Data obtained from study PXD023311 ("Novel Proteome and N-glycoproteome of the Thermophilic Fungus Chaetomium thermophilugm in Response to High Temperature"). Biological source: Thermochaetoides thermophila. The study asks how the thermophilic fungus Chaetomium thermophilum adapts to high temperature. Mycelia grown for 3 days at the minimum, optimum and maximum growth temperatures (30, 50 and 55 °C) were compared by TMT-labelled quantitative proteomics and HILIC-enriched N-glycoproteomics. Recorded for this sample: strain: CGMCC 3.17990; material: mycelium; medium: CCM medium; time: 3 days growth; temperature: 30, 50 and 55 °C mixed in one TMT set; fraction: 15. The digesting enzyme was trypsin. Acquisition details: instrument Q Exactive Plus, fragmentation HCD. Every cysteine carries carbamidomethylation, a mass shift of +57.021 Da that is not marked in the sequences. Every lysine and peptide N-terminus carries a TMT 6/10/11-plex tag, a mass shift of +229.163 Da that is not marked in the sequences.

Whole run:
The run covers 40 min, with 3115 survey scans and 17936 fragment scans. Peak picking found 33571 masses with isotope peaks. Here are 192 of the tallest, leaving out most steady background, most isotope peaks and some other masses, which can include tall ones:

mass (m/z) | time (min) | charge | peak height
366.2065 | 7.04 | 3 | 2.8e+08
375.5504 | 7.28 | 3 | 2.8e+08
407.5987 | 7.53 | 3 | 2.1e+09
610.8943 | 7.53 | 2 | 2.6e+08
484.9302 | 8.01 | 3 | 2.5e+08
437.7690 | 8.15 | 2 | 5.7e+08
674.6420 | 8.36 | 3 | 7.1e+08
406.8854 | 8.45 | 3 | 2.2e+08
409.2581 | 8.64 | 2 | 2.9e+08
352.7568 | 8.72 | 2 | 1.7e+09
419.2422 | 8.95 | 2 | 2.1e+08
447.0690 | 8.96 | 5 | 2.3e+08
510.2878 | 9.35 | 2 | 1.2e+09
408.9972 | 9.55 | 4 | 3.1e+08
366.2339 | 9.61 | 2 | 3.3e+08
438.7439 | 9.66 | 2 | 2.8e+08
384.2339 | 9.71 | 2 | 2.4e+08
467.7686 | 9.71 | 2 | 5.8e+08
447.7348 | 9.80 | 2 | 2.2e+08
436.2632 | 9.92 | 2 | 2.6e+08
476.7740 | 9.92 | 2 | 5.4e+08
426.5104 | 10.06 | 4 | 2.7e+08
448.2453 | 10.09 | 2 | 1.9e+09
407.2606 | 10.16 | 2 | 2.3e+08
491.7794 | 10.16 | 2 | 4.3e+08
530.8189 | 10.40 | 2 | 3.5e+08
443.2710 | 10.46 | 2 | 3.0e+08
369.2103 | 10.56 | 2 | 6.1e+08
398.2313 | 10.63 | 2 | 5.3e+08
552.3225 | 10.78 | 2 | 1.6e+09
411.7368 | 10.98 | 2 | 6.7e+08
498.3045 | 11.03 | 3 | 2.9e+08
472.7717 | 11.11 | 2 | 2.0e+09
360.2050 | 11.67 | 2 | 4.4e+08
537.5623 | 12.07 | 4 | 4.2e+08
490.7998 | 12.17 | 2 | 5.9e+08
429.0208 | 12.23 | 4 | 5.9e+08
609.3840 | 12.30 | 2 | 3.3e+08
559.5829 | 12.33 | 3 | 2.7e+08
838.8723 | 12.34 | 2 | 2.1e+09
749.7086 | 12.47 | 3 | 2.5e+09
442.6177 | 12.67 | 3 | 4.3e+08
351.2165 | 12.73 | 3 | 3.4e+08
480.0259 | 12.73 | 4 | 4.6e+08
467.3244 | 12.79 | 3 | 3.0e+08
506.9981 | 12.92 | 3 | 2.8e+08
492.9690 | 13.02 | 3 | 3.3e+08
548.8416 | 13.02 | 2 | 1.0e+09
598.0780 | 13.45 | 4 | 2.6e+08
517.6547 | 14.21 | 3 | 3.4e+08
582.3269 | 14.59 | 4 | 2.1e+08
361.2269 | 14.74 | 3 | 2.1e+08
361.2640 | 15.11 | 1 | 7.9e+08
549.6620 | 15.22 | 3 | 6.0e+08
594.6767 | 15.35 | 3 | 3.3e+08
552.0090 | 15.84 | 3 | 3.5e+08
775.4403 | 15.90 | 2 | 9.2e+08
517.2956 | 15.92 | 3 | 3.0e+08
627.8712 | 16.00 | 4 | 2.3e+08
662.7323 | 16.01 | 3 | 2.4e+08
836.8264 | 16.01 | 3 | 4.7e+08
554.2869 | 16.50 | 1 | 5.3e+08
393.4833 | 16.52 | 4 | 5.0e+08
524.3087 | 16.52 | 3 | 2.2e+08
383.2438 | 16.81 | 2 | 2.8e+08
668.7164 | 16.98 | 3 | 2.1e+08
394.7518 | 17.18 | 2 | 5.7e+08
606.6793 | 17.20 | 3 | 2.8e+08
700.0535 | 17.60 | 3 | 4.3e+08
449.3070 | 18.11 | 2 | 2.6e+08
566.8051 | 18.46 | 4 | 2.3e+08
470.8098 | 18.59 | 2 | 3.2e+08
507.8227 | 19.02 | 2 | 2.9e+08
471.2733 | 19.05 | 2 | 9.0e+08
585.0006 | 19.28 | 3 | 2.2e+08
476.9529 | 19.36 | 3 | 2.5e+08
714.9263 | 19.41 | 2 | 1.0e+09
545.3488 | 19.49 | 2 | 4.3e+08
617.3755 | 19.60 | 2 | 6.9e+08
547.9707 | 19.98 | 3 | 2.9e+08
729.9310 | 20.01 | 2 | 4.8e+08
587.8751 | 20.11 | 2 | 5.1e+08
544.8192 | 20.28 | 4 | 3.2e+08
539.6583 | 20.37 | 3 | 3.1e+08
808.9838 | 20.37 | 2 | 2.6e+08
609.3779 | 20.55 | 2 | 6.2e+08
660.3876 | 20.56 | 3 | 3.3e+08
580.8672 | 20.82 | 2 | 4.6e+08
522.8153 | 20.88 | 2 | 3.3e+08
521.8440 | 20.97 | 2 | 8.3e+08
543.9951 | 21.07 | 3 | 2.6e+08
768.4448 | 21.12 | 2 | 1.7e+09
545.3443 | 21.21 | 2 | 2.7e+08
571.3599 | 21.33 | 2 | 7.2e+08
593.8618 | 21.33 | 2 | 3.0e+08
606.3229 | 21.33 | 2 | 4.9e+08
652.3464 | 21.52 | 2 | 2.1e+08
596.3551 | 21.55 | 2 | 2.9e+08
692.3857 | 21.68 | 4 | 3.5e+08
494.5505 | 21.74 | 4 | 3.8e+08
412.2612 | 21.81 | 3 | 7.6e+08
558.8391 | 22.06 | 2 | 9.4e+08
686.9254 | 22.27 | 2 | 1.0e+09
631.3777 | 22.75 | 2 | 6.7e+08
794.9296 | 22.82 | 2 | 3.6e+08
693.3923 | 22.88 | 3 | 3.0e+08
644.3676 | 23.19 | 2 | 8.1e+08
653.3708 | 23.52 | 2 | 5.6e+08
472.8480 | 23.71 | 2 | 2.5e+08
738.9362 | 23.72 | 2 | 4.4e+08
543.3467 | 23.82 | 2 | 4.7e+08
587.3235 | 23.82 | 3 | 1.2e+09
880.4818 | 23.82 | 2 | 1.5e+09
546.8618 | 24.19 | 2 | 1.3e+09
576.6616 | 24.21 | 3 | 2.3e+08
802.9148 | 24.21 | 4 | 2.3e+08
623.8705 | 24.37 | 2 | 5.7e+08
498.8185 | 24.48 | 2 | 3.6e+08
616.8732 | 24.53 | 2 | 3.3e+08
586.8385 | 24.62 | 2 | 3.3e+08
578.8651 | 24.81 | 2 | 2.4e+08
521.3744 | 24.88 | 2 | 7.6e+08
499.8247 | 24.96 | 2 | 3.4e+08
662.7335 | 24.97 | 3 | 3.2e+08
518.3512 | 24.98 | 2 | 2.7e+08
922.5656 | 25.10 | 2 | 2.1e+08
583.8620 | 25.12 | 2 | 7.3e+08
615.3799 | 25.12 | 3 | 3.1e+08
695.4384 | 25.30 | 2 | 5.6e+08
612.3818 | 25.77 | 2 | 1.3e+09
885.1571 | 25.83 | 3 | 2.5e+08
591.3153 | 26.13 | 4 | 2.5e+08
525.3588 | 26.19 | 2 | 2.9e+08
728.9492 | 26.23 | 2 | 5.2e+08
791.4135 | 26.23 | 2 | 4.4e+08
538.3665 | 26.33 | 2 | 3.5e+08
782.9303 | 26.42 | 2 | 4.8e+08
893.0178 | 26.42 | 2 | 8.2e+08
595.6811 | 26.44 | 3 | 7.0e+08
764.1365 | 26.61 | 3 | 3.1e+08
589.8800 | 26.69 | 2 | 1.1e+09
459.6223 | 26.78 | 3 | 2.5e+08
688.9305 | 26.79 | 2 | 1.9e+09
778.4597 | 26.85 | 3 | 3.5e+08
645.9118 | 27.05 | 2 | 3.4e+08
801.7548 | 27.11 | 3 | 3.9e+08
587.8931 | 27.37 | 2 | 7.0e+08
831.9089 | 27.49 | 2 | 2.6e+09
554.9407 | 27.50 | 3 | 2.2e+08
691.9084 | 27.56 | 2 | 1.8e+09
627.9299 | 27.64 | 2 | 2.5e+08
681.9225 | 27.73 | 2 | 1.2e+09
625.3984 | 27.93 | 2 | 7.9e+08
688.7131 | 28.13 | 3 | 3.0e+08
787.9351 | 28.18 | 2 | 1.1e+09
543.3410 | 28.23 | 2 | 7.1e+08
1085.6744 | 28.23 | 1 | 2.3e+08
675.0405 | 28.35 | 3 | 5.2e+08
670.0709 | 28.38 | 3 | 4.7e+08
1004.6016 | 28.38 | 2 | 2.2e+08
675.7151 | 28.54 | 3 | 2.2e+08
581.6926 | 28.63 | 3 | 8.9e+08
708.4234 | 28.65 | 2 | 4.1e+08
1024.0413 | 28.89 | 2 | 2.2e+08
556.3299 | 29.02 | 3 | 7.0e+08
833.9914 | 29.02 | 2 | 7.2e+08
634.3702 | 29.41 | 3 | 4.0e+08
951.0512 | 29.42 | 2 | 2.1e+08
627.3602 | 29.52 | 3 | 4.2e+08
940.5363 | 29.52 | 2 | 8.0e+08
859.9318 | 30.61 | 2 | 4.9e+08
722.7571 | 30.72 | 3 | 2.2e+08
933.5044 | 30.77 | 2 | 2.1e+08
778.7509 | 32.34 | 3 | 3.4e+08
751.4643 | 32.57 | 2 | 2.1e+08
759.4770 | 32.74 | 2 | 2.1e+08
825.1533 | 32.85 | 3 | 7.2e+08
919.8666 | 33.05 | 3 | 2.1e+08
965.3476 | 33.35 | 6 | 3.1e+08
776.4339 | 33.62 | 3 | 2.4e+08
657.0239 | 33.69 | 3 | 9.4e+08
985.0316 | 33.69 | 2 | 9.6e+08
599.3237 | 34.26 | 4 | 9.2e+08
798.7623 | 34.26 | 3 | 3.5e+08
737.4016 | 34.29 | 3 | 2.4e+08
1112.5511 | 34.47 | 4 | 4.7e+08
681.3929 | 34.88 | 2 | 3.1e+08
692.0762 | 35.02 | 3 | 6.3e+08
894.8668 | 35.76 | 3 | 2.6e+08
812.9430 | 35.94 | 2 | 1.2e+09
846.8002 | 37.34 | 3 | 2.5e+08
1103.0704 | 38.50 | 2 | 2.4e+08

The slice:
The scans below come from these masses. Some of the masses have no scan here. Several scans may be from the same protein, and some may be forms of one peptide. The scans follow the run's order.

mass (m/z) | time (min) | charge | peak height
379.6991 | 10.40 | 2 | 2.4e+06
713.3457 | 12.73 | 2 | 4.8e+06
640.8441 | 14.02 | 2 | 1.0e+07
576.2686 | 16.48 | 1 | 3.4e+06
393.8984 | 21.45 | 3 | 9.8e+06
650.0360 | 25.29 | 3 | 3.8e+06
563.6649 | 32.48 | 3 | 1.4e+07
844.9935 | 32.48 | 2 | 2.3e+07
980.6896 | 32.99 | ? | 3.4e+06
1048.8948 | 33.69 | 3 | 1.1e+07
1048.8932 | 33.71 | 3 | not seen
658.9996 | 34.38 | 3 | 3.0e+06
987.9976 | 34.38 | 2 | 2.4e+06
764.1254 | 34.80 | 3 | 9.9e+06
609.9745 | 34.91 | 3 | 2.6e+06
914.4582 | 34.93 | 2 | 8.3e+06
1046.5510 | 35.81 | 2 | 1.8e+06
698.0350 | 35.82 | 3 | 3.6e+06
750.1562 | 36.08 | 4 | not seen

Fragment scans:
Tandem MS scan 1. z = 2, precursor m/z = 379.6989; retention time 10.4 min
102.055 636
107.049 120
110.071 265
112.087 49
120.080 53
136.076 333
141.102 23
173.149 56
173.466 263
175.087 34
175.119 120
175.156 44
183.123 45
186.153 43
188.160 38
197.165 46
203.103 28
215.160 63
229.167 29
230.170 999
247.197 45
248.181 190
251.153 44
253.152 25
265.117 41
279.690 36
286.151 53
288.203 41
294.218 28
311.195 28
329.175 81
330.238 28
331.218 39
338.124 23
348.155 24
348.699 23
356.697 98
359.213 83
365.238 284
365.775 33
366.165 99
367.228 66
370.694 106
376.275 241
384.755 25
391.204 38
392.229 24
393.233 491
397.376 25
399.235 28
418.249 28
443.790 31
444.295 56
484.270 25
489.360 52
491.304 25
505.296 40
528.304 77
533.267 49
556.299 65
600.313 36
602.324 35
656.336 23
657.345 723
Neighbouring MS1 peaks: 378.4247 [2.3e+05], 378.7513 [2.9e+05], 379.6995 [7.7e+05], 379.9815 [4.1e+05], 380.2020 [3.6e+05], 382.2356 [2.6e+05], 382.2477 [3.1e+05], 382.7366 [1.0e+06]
ID: no confident match

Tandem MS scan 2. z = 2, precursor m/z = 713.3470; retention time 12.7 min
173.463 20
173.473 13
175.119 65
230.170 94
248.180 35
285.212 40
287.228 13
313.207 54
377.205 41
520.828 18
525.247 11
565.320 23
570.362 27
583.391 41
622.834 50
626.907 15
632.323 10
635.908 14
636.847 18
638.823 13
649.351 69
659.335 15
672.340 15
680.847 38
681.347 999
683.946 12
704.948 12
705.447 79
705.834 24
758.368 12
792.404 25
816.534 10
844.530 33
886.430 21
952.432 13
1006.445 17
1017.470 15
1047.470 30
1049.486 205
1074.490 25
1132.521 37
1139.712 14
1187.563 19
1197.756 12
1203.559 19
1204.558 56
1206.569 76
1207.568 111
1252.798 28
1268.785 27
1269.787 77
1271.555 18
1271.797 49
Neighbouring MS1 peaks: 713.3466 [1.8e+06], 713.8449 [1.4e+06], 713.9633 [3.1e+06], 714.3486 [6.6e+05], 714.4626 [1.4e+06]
ID: M[+15.9949]PCSTQMGLR [high, 90%]
Annotated peaks: {"y1": 175.119, "y7": 792.404, "y8": 952.432, "y9": 1049.486, "y9^2": 525.247, "b1": 377.205, "b5-64": 758.368, "b6-64": 886.430, "b7-64": 1017.470, "b8-64": 1074.490, "precursor-64^2": 681.347, "whole tag": 230.170}

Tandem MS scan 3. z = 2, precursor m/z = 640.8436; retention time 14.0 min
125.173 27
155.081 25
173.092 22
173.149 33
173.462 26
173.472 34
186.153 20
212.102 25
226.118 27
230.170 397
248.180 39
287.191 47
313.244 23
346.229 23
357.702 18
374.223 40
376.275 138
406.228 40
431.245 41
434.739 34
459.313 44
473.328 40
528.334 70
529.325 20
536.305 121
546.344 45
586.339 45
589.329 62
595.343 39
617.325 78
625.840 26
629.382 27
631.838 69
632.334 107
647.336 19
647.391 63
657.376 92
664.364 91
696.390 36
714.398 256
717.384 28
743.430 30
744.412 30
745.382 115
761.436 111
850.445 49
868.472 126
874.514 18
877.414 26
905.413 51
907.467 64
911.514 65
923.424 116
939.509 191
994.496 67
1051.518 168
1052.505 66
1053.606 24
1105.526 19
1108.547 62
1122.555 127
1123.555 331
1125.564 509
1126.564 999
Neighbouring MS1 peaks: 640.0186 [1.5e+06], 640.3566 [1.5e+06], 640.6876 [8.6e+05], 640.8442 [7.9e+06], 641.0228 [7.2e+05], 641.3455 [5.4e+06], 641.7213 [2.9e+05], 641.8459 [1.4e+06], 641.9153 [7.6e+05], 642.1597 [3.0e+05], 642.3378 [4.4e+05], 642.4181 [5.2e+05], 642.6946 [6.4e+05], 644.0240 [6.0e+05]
ID: GSGWQCK [very high, 99%]
Annotated peaks: {"y1": 376.275, "y2": 536.305, "y3": 664.364, "y4": 850.445, "y5": 907.467, "y6": 994.496, "b1": 287.191, "b2": 374.223, "b3": 431.245, "b4": 617.325, "b5": 745.382, "b6": 905.413, "y3-17": 647.336, "a2": 346.229, "a4": 589.329, "a5": 717.384, "a6": 877.414, "precursor-18^2": 631.838, "precursor-17^2": 632.334, "whole tag": 230.170}

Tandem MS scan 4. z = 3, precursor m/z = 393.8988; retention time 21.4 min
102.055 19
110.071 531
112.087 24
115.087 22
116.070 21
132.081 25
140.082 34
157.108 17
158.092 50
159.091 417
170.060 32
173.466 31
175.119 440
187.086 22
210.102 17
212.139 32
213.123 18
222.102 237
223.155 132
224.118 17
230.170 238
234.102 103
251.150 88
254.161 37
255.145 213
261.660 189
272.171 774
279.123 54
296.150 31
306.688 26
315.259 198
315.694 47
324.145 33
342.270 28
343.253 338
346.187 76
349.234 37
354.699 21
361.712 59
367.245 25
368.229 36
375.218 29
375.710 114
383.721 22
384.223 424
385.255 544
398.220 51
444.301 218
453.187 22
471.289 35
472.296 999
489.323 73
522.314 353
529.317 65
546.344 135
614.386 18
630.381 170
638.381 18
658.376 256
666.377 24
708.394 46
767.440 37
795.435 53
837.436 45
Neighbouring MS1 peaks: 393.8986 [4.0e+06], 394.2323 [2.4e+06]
ID: IEWHIPR [very high, 99%]
Annotated peaks: {"y1": 175.119, "y2": 272.171, "y3": 385.255, "y4": 522.314, "y4^2": 261.660, "y5": 708.394, "y5^2": 354.699, "y6": 837.436, "b1": 343.253, "b2": 472.296, "b3": 658.376, "b4": 795.435, "b4^2": 398.220, "y1-18": 157.108, "y1-17": 158.092, "y2-18": 254.161, "y2-17": 255.145, "y3-18": 367.245, "y3-17": 368.229, "y5-17^2": 346.187, "a1": 315.259, "a2": 444.301, "a3": 630.381, "a4": 767.440, "internal HI-28": 223.155, "internal HI": 251.150, "internal WH-28": 296.150, "internal WH": 324.145, "internal EWH": 453.187, "imm. E": 102.055, "imm. H": 110.071, "imm. R-17": 112.087, "imm. W": 159.091, "whole tag": 230.170}

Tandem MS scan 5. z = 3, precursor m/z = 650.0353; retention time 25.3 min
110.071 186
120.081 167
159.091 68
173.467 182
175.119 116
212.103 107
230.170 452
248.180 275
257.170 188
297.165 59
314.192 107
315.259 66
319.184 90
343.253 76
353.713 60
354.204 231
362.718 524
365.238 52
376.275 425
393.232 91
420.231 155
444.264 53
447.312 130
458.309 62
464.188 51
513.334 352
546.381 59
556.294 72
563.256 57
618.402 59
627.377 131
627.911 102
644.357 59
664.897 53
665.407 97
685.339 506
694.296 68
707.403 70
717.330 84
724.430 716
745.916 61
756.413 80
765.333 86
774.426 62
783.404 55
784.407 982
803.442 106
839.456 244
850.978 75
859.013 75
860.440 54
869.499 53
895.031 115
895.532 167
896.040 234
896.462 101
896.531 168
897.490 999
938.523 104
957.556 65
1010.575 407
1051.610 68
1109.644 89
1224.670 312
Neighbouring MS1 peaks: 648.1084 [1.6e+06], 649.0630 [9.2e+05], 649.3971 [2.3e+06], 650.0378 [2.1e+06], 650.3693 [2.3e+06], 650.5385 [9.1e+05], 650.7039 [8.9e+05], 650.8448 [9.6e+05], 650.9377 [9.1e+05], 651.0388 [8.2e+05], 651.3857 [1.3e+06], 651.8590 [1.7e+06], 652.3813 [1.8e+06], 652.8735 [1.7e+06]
ID: YYEVILVDPNHK [very high, 99%]
Annotated peaks: {"y1": 376.275, "y2": 513.334, "y2^2": 257.170, "y3": 627.377, "y3^2": 314.192, "y4": 724.430, "y4^2": 362.718, "y5": 839.456, "y5^2": 420.231, "y6": 938.523, "y7": 1051.610, "b1": 393.232, "b2": 556.294, "b3": 685.339, "b4": 784.407, "b5": 897.490, "b6": 1010.575, "b7": 1109.644, "b8": 1224.670, "y4-17": 707.403, "y4-17^2": 354.204, "a1": 365.238, "a4": 756.413, "a5": 869.499, "precursor-17^3": 644.357, "internal PN": 212.103, "internal DPNH": 464.188, "imm. H": 110.071, "whole tag": 230.170}

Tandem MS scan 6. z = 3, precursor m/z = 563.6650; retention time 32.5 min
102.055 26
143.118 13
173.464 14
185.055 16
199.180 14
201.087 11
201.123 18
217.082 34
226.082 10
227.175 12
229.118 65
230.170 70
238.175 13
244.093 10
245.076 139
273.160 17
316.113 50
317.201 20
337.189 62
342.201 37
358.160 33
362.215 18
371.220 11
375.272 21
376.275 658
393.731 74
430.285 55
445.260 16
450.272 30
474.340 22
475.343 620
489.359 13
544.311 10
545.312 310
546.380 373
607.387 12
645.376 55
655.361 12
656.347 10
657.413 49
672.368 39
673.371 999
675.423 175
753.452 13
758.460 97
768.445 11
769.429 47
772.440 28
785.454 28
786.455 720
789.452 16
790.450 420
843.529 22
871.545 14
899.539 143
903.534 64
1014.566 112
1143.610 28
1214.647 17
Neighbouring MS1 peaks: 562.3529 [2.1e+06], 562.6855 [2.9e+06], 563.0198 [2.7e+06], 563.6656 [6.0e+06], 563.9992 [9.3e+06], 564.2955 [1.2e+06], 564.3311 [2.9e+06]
ID: SLDQLLDEAVK [very high, 99%]
Annotated peaks: {"y1": 376.275, "y2": 475.343, "y2^2": 238.175, "y3": 546.380, "y4": 675.423, "y5": 790.450, "y6": 903.534, "b1": 317.201, "b2": 430.285, "b3": 545.312, "b4": 673.371, "b5": 786.455, "b6": 899.539, "b7": 1014.566, "b8": 1143.610, "b9": 1214.647, "y4-18": 657.413, "y5-18": 772.440, "b4-18": 655.361, "b4-17": 656.347, "b5-18": 768.445, "b5-17": 769.429, "a4": 645.376, "a5": 758.460, "a6": 871.545, "internal LL-28": 199.180, "internal EA": 201.087, "internal LD-28": 201.123, "internal DE-28": 217.082, "internal LL": 227.175, "internal LD": 229.118, "internal DQ": 244.093, "internal DE": 245.076, "internal DEA": 316.113, "internal LLD": 342.201, "internal LDE": 358.160, "imm. E": 102.055, "whole tag": 230.170}

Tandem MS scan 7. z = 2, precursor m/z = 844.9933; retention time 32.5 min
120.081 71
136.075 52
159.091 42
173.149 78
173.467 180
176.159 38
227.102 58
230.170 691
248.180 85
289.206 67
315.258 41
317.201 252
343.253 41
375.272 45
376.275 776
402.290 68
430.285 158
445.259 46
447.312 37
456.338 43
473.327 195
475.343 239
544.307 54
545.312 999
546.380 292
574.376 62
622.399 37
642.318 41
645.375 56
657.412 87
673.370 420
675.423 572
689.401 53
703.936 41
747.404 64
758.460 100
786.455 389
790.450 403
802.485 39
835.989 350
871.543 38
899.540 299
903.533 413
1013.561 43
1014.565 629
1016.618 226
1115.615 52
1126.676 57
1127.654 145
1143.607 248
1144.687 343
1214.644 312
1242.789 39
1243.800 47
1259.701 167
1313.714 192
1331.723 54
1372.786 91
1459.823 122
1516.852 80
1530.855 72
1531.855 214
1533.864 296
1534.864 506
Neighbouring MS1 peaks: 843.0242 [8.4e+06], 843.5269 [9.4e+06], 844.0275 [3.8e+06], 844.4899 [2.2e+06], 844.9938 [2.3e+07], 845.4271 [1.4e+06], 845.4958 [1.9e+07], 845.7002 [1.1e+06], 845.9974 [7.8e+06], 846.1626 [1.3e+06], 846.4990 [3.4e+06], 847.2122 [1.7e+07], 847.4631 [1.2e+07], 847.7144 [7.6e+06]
Same neutral mass as scan 6, at another charge and at about the same time. Shared peaks include that scan's b8, b9, y1, y2, y3, y4, y5 and y6.
ID: SLDQLLDEAVK [very high, 99%]
Annotated peaks: {"y1": 376.275, "y2": 475.343, "y3": 546.380, "y4": 675.423, "y5": 790.450, "y6": 903.533, "y7": 1016.618, "y9": 1259.701, "y10": 1372.786, "b1": 317.201, "b2": 430.285, "b3": 545.312, "b4": 673.370, "b5": 786.455, "b6": 899.540, "b7": 1014.565, "b8": 1143.607, "b9": 1214.644, "b10": 1313.714, "y4-18": 657.412, "y8-17": 1127.654, "a1": 289.206, "a2": 402.290, "a4": 645.375, "a5": 758.460, "a6": 871.543, "a8": 1115.615, "precursor-18^2": 835.989, "whole tag": 230.170}

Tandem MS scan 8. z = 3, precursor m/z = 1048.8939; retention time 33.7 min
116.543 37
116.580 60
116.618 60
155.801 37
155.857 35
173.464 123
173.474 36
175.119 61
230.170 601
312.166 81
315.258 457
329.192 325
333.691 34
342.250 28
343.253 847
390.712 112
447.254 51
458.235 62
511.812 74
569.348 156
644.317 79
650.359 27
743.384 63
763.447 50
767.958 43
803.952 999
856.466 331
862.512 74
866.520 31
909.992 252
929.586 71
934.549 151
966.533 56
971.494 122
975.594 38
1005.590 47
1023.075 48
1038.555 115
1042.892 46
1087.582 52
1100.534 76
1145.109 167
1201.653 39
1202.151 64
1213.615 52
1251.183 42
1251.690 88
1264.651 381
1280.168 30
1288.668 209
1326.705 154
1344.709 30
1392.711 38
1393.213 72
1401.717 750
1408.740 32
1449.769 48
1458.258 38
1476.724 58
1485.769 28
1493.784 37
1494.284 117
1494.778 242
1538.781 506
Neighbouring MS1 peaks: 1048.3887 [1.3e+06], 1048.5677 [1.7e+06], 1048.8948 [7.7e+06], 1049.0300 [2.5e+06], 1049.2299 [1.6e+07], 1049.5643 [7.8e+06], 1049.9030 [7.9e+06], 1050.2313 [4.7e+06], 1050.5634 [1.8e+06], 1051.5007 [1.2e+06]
ID: IPEPSIRPSVVSDPDLLEDLVWEPGR [very high, 99%]
Annotated peaks: {"y1": 175.119, "y3": 329.192, "y4": 458.235, "y5": 644.317, "y6": 743.384, "y7": 856.466, "y8": 971.494, "y9": 1100.534, "y10": 1213.615, "y11": 1326.705, "y13": 1538.781, "y23^2": 1288.668, "y25^2": 1401.717, "b1": 343.253, "b3": 569.348, "b6": 866.520, "b7^2": 511.812, "b13^2": 803.952, "b15^2": 909.992, "b16^2": 966.533, "b17^2": 1023.075, "b19^2": 1145.109, "b20^2": 1201.653, "b21^2": 1251.183, "b23^2": 1408.740, "y3-17": 312.166, "y25-18^2": 1392.711, "y25-17^2": 1393.213, "b7-17": 1005.590, "a1": 315.258, "precursor-18^3": 1042.892, "whole tag": 230.170, "b20^2 iso1": 1202.151, "b21^2 iso1": 1251.690}

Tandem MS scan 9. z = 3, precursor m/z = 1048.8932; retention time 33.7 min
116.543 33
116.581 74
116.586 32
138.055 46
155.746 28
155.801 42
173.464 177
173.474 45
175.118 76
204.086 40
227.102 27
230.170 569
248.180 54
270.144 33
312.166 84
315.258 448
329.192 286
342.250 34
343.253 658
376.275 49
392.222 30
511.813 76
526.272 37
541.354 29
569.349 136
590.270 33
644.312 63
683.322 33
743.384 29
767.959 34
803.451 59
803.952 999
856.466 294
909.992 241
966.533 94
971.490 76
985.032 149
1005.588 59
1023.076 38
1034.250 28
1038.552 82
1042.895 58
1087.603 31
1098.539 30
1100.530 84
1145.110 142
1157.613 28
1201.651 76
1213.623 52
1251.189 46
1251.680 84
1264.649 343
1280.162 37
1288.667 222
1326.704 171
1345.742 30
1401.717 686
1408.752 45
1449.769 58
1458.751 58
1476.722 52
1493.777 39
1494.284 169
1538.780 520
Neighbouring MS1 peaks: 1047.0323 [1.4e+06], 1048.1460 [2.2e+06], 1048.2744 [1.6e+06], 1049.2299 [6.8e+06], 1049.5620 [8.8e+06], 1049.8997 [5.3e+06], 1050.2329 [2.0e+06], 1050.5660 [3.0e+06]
Same precursor as scan 8 and at about the same time. Recurring here: that scan's y7, y8, y9, y10, y11, y13, y23^2 and y25^2.
ID: IPEPSIRPSVVSDPDLLEDLVWEPGR [very high, 99%]
Annotated peaks: {"y1": 175.118, "y3": 329.192, "y5": 644.312, "y6": 743.384, "y7": 856.466, "y8": 971.490, "y9": 1100.530, "y10": 1213.623, "y11": 1326.704, "y13": 1538.780, "y23^2": 1288.667, "y25^2": 1401.717, "b1": 343.253, "b3": 569.349, "b7^2": 511.813, "b13^2": 803.952, "b15^2": 909.992, "b16^2": 966.533, "b17^2": 1023.076, "b18^2": 1087.603, "b19^2": 1145.110, "b20^2": 1201.651, "b21^2": 1251.189, "b23^2": 1408.752, "y3-17": 312.166, "y23-17^2": 1280.162, "b7-17": 1005.588, "a1": 315.258, "a3": 541.354, "precursor-18^3": 1042.895, "internal PE": 227.102, "internal PDLLED": 683.322, "whole tag": 230.170, "b21^2 iso1": 1251.680}

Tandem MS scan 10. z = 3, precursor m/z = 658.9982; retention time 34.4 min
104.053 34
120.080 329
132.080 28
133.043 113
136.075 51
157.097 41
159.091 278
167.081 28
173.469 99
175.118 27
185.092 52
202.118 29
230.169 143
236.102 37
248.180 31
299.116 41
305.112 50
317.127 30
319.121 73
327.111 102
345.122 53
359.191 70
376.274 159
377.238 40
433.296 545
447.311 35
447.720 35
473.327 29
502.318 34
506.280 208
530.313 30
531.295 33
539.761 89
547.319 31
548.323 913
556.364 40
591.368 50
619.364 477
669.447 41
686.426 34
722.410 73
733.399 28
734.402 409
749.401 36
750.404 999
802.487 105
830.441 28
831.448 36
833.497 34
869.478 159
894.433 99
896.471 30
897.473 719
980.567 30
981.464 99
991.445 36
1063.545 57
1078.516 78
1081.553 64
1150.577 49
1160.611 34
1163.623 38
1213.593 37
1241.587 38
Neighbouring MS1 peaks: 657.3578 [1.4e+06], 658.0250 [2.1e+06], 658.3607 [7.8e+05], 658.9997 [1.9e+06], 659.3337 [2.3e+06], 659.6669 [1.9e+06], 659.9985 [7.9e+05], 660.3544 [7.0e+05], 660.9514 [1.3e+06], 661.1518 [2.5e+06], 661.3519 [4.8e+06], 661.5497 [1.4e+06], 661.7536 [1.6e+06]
ID: FELMFPSCWN[+0.9840]GK [very high, 99%]
Annotated peaks: {"y1": 376.274, "y2": 433.296, "y3": 548.323, "y4": 734.402, "y5": 894.433, "y5^2": 447.720, "y6": 981.464, "y7": 1078.516, "y7^2": 539.761, "b1": 377.238, "b2": 506.280, "b3": 619.364, "b4": 750.404, "b5": 897.473, "b7": 1081.553, "b8": 1241.587, "y3-18": 530.313, "y3-17": 531.295, "y4-17^2": 359.191, "b7-18": 1063.545, "a3": 591.368, "a4": 722.410, "a5": 869.478, "a8": 1213.593, "internal PS-28": 157.097, "internal PS-18": 167.081, "internal PS": 185.092, "internal PSC-18": 327.111, "internal PSC": 345.122, "imm. M": 104.053, "imm. F": 120.080, "imm. C(cam)": 133.043, "imm. W": 159.091, "whole tag": 230.169}

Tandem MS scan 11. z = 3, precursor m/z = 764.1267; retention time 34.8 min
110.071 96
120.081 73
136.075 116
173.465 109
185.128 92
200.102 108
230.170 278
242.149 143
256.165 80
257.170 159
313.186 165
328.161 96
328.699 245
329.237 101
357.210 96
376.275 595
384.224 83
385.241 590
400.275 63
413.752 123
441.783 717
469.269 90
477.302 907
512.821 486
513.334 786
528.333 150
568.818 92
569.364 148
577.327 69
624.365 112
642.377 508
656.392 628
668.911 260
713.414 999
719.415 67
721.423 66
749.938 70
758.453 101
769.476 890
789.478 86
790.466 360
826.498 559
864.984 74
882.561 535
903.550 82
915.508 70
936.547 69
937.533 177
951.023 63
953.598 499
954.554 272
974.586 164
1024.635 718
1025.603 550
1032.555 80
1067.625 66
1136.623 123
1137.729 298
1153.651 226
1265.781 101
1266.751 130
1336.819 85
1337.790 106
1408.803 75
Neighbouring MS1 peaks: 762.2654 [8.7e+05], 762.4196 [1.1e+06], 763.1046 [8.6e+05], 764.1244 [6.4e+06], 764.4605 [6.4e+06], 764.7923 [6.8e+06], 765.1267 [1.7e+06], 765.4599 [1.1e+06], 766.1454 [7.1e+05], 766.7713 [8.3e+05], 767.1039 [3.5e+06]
ID: VAQQLIAALQAQLAEHK [very high, 99%]
Annotated peaks: {"y1": 376.275, "y2": 513.334, "y2^2": 257.170, "y3": 642.377, "y4": 713.414, "y4^2": 357.210, "y5": 826.498, "y5^2": 413.752, "y6": 954.554, "y7": 1025.603, "y8": 1153.651, "y8^2": 577.327, "y11": 1408.803, "b1": 329.237, "b2": 400.275, "b3": 528.333, "b4": 656.392, "b5": 769.476, "b6": 882.561, "b7": 953.598, "b8": 1024.635, "b10": 1265.781, "b11": 1336.819, "y3-18": 624.365, "y6-18": 936.547, "y6-17": 937.533, "y6-17^2": 469.269, "y8-17": 1136.623, "y8-17^2": 568.818, "precursor-17^3": 758.453, "internal IA": 185.128, "internal AQ": 200.102, "internal QL": 242.149, "internal IAA": 256.165, "internal ALQ": 313.186, "internal AQQ": 328.161, "internal AALQ": 384.224, "imm. H": 110.071, "whole tag": 230.170}

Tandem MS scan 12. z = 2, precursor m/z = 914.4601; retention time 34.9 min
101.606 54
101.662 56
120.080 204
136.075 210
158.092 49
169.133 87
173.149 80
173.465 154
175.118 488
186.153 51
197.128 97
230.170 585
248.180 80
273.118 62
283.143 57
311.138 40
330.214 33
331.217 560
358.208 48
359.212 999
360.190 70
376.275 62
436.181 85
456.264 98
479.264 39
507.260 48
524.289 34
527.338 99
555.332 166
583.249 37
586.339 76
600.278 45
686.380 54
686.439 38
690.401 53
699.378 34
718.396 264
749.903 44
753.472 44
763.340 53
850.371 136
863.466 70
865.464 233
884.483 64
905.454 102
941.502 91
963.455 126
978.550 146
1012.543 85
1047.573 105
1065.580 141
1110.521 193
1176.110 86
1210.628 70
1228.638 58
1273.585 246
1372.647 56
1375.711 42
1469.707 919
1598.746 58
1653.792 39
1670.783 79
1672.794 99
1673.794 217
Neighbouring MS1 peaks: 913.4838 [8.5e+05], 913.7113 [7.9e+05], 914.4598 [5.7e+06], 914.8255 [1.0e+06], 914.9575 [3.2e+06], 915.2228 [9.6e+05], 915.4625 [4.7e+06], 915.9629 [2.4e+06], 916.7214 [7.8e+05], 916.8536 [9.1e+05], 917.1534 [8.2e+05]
ID: EPVYFLSYFYDR [very high, 99%]
Annotated peaks: {"y1": 175.118, "y4": 600.278, "y5": 763.340, "y6": 850.371, "y7": 963.455, "y8": 1110.521, "y9": 1273.585, "y10": 1372.647, "y11": 1469.707, "b1": 359.212, "b2": 456.264, "b3": 555.332, "b4": 718.396, "b5": 865.464, "b6": 978.550, "b7": 1065.580, "b8": 1228.638, "b9": 1375.711, "b11": 1653.792, "y1-17": 158.092, "y2-17": 273.118, "y3-17": 436.181, "y4-17": 583.249, "b7-18": 1047.573, "b8-18": 1210.628, "a1": 331.217, "a3": 527.338, "a4": 690.401, "precursor-18^2": 905.454, "internal PV-28": 169.133, "internal PV": 197.128, "internal YF-28": 283.143, "internal YF": 311.138, "internal PVY": 360.190, "internal PVYF": 507.260, "imm. F": 120.080, "imm. Y": 136.075, "whole tag": 230.170}

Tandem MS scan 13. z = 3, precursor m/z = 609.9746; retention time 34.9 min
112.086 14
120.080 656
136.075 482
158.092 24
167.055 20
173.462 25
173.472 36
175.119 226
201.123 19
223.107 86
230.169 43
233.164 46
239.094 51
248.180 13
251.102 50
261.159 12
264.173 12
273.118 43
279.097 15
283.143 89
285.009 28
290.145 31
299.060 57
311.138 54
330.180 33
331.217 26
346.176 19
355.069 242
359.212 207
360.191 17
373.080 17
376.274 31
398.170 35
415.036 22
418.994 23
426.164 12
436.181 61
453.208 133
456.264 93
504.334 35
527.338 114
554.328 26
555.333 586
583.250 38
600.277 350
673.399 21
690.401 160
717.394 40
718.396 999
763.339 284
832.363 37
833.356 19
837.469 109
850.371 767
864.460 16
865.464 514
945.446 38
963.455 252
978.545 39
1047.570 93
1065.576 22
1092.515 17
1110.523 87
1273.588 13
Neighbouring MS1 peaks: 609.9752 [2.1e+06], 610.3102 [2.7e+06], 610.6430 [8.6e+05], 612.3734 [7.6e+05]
The same neutral mass as scan 12, in a different charge state and at about the same time. Recurring here: scan 12's b7, y1, y4, y5, y6, y7, y8 and y9.
ID: EPVYFLSYFYDR [very high, 99%]
Annotated peaks: {"y1": 175.119, "y2": 290.145, "y3": 453.208, "y4": 600.277, "y5": 763.339, "y6": 850.371, "y7": 963.455, "y8": 1110.523, "y9": 1273.588, "b1": 359.212, "b2": 456.264, "b3": 555.333, "b4": 718.396, "b5": 865.464, "b6": 978.545, "b7": 1065.576, "y1-17": 158.092, "y2-17": 273.118, "y3-17": 436.181, "y4-17": 583.250, "y6-18": 832.363, "y7-18": 945.446, "y8-18": 1092.515, "b7-18": 1047.570, "a1": 331.217, "a3": 527.338, "a4": 690.401, "a5": 837.469, "internal LS": 201.123, "internal SY-28": 223.107, "internal FL-28": 233.164, "internal SY": 251.102, "internal FL": 261.159, "internal YD": 279.097, "internal YF-28": 283.143, "internal YF": 311.138, "internal PVY": 360.191, "internal SYF": 398.170, "internal FYD": 426.164, "imm. R-17": 112.086, "imm. F": 120.080, "imm. Y": 136.075, "whole tag": 230.169}

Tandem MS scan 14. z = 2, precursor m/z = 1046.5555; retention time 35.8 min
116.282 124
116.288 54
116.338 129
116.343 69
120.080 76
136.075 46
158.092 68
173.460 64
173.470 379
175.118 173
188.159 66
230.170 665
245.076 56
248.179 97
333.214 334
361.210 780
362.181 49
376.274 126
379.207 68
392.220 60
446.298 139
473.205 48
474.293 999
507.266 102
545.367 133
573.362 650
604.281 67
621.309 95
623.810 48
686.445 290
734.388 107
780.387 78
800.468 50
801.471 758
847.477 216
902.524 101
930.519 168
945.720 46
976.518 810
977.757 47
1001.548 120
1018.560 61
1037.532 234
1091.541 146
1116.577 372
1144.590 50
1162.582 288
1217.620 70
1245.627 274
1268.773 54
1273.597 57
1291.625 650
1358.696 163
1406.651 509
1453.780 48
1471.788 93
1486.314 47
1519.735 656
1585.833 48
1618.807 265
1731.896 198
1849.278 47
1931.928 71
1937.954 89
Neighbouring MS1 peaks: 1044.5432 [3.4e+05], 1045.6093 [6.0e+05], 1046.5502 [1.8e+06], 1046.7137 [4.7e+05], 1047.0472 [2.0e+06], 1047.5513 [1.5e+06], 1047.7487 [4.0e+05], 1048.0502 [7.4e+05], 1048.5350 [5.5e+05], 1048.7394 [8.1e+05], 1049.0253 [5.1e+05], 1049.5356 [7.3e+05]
ID: MLVLDEADELLNQGFR [high, 90%]
Annotated peaks: {"y1": 175.118, "y3": 379.207, "y4": 507.266, "y5": 621.309, "y6": 734.388, "y7": 847.477, "y8": 976.518, "y9": 1091.541, "y10": 1162.582, "y11": 1291.625, "y12": 1406.651, "y13": 1519.735, "y14": 1618.807, "y15": 1731.896, "b1": 361.210, "b2": 474.293, "b3": 573.362, "b4": 686.445, "b5": 801.471, "b6": 930.519, "b7": 1001.548, "b8": 1116.577, "b9": 1245.627, "b10": 1358.696, "b11": 1471.788, "b12": 1585.833, "y1-17": 158.092, "y3-17": 362.181, "y5-17": 604.281, "b11-18": 1453.780, "a1": 333.214, "a2": 446.298, "a3": 545.367, "a6": 902.524, "a9": 1217.620, "internal DE": 245.076, "imm. F": 120.080, "whole tag": 230.170}

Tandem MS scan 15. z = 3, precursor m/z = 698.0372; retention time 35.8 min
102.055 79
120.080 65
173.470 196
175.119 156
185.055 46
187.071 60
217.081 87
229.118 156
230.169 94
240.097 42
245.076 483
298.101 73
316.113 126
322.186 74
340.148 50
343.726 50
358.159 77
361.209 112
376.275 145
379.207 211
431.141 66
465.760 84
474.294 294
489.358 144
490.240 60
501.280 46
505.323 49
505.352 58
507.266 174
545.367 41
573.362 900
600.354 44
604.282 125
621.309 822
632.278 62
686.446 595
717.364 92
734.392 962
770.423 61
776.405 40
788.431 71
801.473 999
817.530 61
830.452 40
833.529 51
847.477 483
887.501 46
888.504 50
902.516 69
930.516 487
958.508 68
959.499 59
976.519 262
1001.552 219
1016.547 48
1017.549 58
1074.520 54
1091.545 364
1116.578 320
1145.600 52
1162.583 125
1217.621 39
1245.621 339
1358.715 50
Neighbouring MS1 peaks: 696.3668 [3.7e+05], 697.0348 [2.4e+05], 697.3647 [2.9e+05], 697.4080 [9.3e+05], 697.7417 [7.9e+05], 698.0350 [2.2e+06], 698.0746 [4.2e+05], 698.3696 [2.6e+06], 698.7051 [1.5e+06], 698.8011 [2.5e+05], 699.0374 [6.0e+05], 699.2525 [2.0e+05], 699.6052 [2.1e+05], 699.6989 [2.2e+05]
The same neutral mass as scan 14, at another charge and at about the same time. The peaks in common include that scan's y3, y4, y5, y6, y7, y8, y9 and y10.
ID: MLVLDEADELLNQGFR [very high, 99%]
Annotated peaks: {"y1": 175.119, "y2": 322.186, "y3": 379.207, "y4": 507.266, "y5": 621.309, "y6": 734.392, "y7": 847.477, "y8": 976.519, "y9": 1091.545, "y10": 1162.583, "b1": 361.209, "b2": 474.294, "b3": 573.362, "b4": 686.446, "b5": 801.473, "b6": 930.516, "b7": 1001.552, "b8": 1116.578, "b9": 1245.621, "b10": 1358.715, "y4-17": 490.240, "y5-17": 604.282, "y6-17": 717.364, "y7-17": 830.452, "y8-18": 958.508, "y8-17": 959.499, "y9-17": 1074.520, "a3": 545.367, "a6": 902.516, "a9": 1217.621, "internal AD": 187.071, "internal DE-28": 217.081, "internal LD": 229.118, "internal DE": 245.076, "internal DEA-18": 298.101, "internal DEA": 316.113, "internal LDE-18": 340.148, "internal LDE": 358.159, "internal DEAD": 431.141, "imm. E": 102.055, "imm. F": 120.080, "whole tag": 230.169}

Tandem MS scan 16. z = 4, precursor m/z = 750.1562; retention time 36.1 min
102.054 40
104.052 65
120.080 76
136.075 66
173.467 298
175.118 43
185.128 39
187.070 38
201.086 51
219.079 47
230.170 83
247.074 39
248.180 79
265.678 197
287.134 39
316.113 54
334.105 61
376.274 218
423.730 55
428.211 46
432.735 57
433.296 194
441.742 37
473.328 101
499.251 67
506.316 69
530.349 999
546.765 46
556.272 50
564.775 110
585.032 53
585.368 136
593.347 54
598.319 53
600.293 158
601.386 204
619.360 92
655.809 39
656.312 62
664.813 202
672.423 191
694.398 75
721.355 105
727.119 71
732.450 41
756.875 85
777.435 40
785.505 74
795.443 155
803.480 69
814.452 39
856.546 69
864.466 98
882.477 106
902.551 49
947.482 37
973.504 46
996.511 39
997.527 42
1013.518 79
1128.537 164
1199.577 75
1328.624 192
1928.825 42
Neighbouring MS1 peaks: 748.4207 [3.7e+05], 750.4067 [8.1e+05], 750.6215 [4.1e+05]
ID: YISTTSMDAELALVTANMALAAPGK [very high, 99%]
Annotated peaks: {"y1": 376.274, "y2": 433.296, "y3": 530.349, "y3^2": 265.678, "y4": 601.386, "y5": 672.423, "y6": 785.505, "y7": 856.546, "b2": 506.316, "b3": 593.347, "b4": 694.398, "b5": 795.443, "b6": 882.477, "b7": 1013.518, "b8": 1128.537, "b9": 1199.577, "b10": 1328.624, "b5-18": 777.435, "b6-18": 864.466, "internal LA": 185.128, "internal DA": 187.070, "internal AE": 201.086, "internal SM": 219.079, "internal MD": 247.074, "internal TAN": 287.134, "internal DAE": 316.113, "internal SMD": 334.105, "imm. E": 102.054, "imm. M": 104.052, "imm. Y": 136.075, "whole tag": 230.170}

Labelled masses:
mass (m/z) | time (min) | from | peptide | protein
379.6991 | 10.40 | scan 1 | unlabelled | -
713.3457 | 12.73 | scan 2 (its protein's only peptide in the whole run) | M[+15.9949]PCSTQMGLR | Ferrochelatase (G0S5G8) (rests on one peptide)
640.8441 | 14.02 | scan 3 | GSGWQCK | guanosine-diphosphatase (G0SGE3)
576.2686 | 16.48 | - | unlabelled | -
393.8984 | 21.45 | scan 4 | IEWHIPR | Uncharacterized protein (G0RZQ7)
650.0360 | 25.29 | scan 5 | YYEVILVDPNHK | Ribosomal protein L15 (G0RZ88)
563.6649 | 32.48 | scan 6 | SLDQLLDEAVK | guanosine-diphosphatase (G0SGE3)
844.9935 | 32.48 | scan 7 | SLDQLLDEAVK | guanosine-diphosphatase (G0SGE3)
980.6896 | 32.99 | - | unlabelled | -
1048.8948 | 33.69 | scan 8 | IPEPSIRPSVVSDPDLLEDLVWEPGR | Uncharacterized protein (G0RZQ7)
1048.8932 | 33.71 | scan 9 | IPEPSIRPSVVSDPDLLEDLVWEPGR | Uncharacterized protein (G0RZQ7)
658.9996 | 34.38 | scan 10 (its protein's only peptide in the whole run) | FELMFPSCWN[+0.9840]GK | DUF1996 domain-containing protein (G0SG66) (rests on one peptide)
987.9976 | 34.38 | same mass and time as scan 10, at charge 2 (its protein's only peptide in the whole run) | FELMFPSCWN[+0.9840]GK | DUF1996 domain-containing protein (G0SG66) (rests on one peptide)
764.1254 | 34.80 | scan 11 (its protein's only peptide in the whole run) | VAQQLIAALQAQLAEHK | Monopolin complex subunit Csm1/Pcs1 C-terminal domain-containing protein (G0S653) (rests on one peptide)
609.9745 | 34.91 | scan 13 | EPVYFLSYFYDR | guanosine-diphosphatase (G0SGE3)
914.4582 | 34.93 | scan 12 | EPVYFLSYFYDR | guanosine-diphosphatase (G0SGE3)
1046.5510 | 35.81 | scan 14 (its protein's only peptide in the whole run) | MLVLDEADELLNQGFR | RNA helicase (G0S768) (rests on one peptide)
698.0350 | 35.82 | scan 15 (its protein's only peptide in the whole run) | MLVLDEADELLNQGFR | RNA helicase (G0S768) (rests on one peptide)
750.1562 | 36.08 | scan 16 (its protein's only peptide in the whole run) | YISTTSMDAELALVTANMALAAPGK | tRNA (guanine(10)-N(2))-methyltransferase (G0S6G5) (rests on one peptide)

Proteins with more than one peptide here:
- Scans 3, 6, 7, 12 and 13: 3 peptides of guanosine-diphosphatase (CTHT_0066010, G0SGE3, Chaetomium thermophilum). These scans cover residues 175-185, 446-457 and 553-559 of its 564 residues.
- Scans 4, 8 and 9: 2 peptides of Uncharacterized protein (CTHT_0003820, G0RZQ7, Chaetomium thermophilum). These scans cover residues 81-87 and 116-141 of its 479 residues.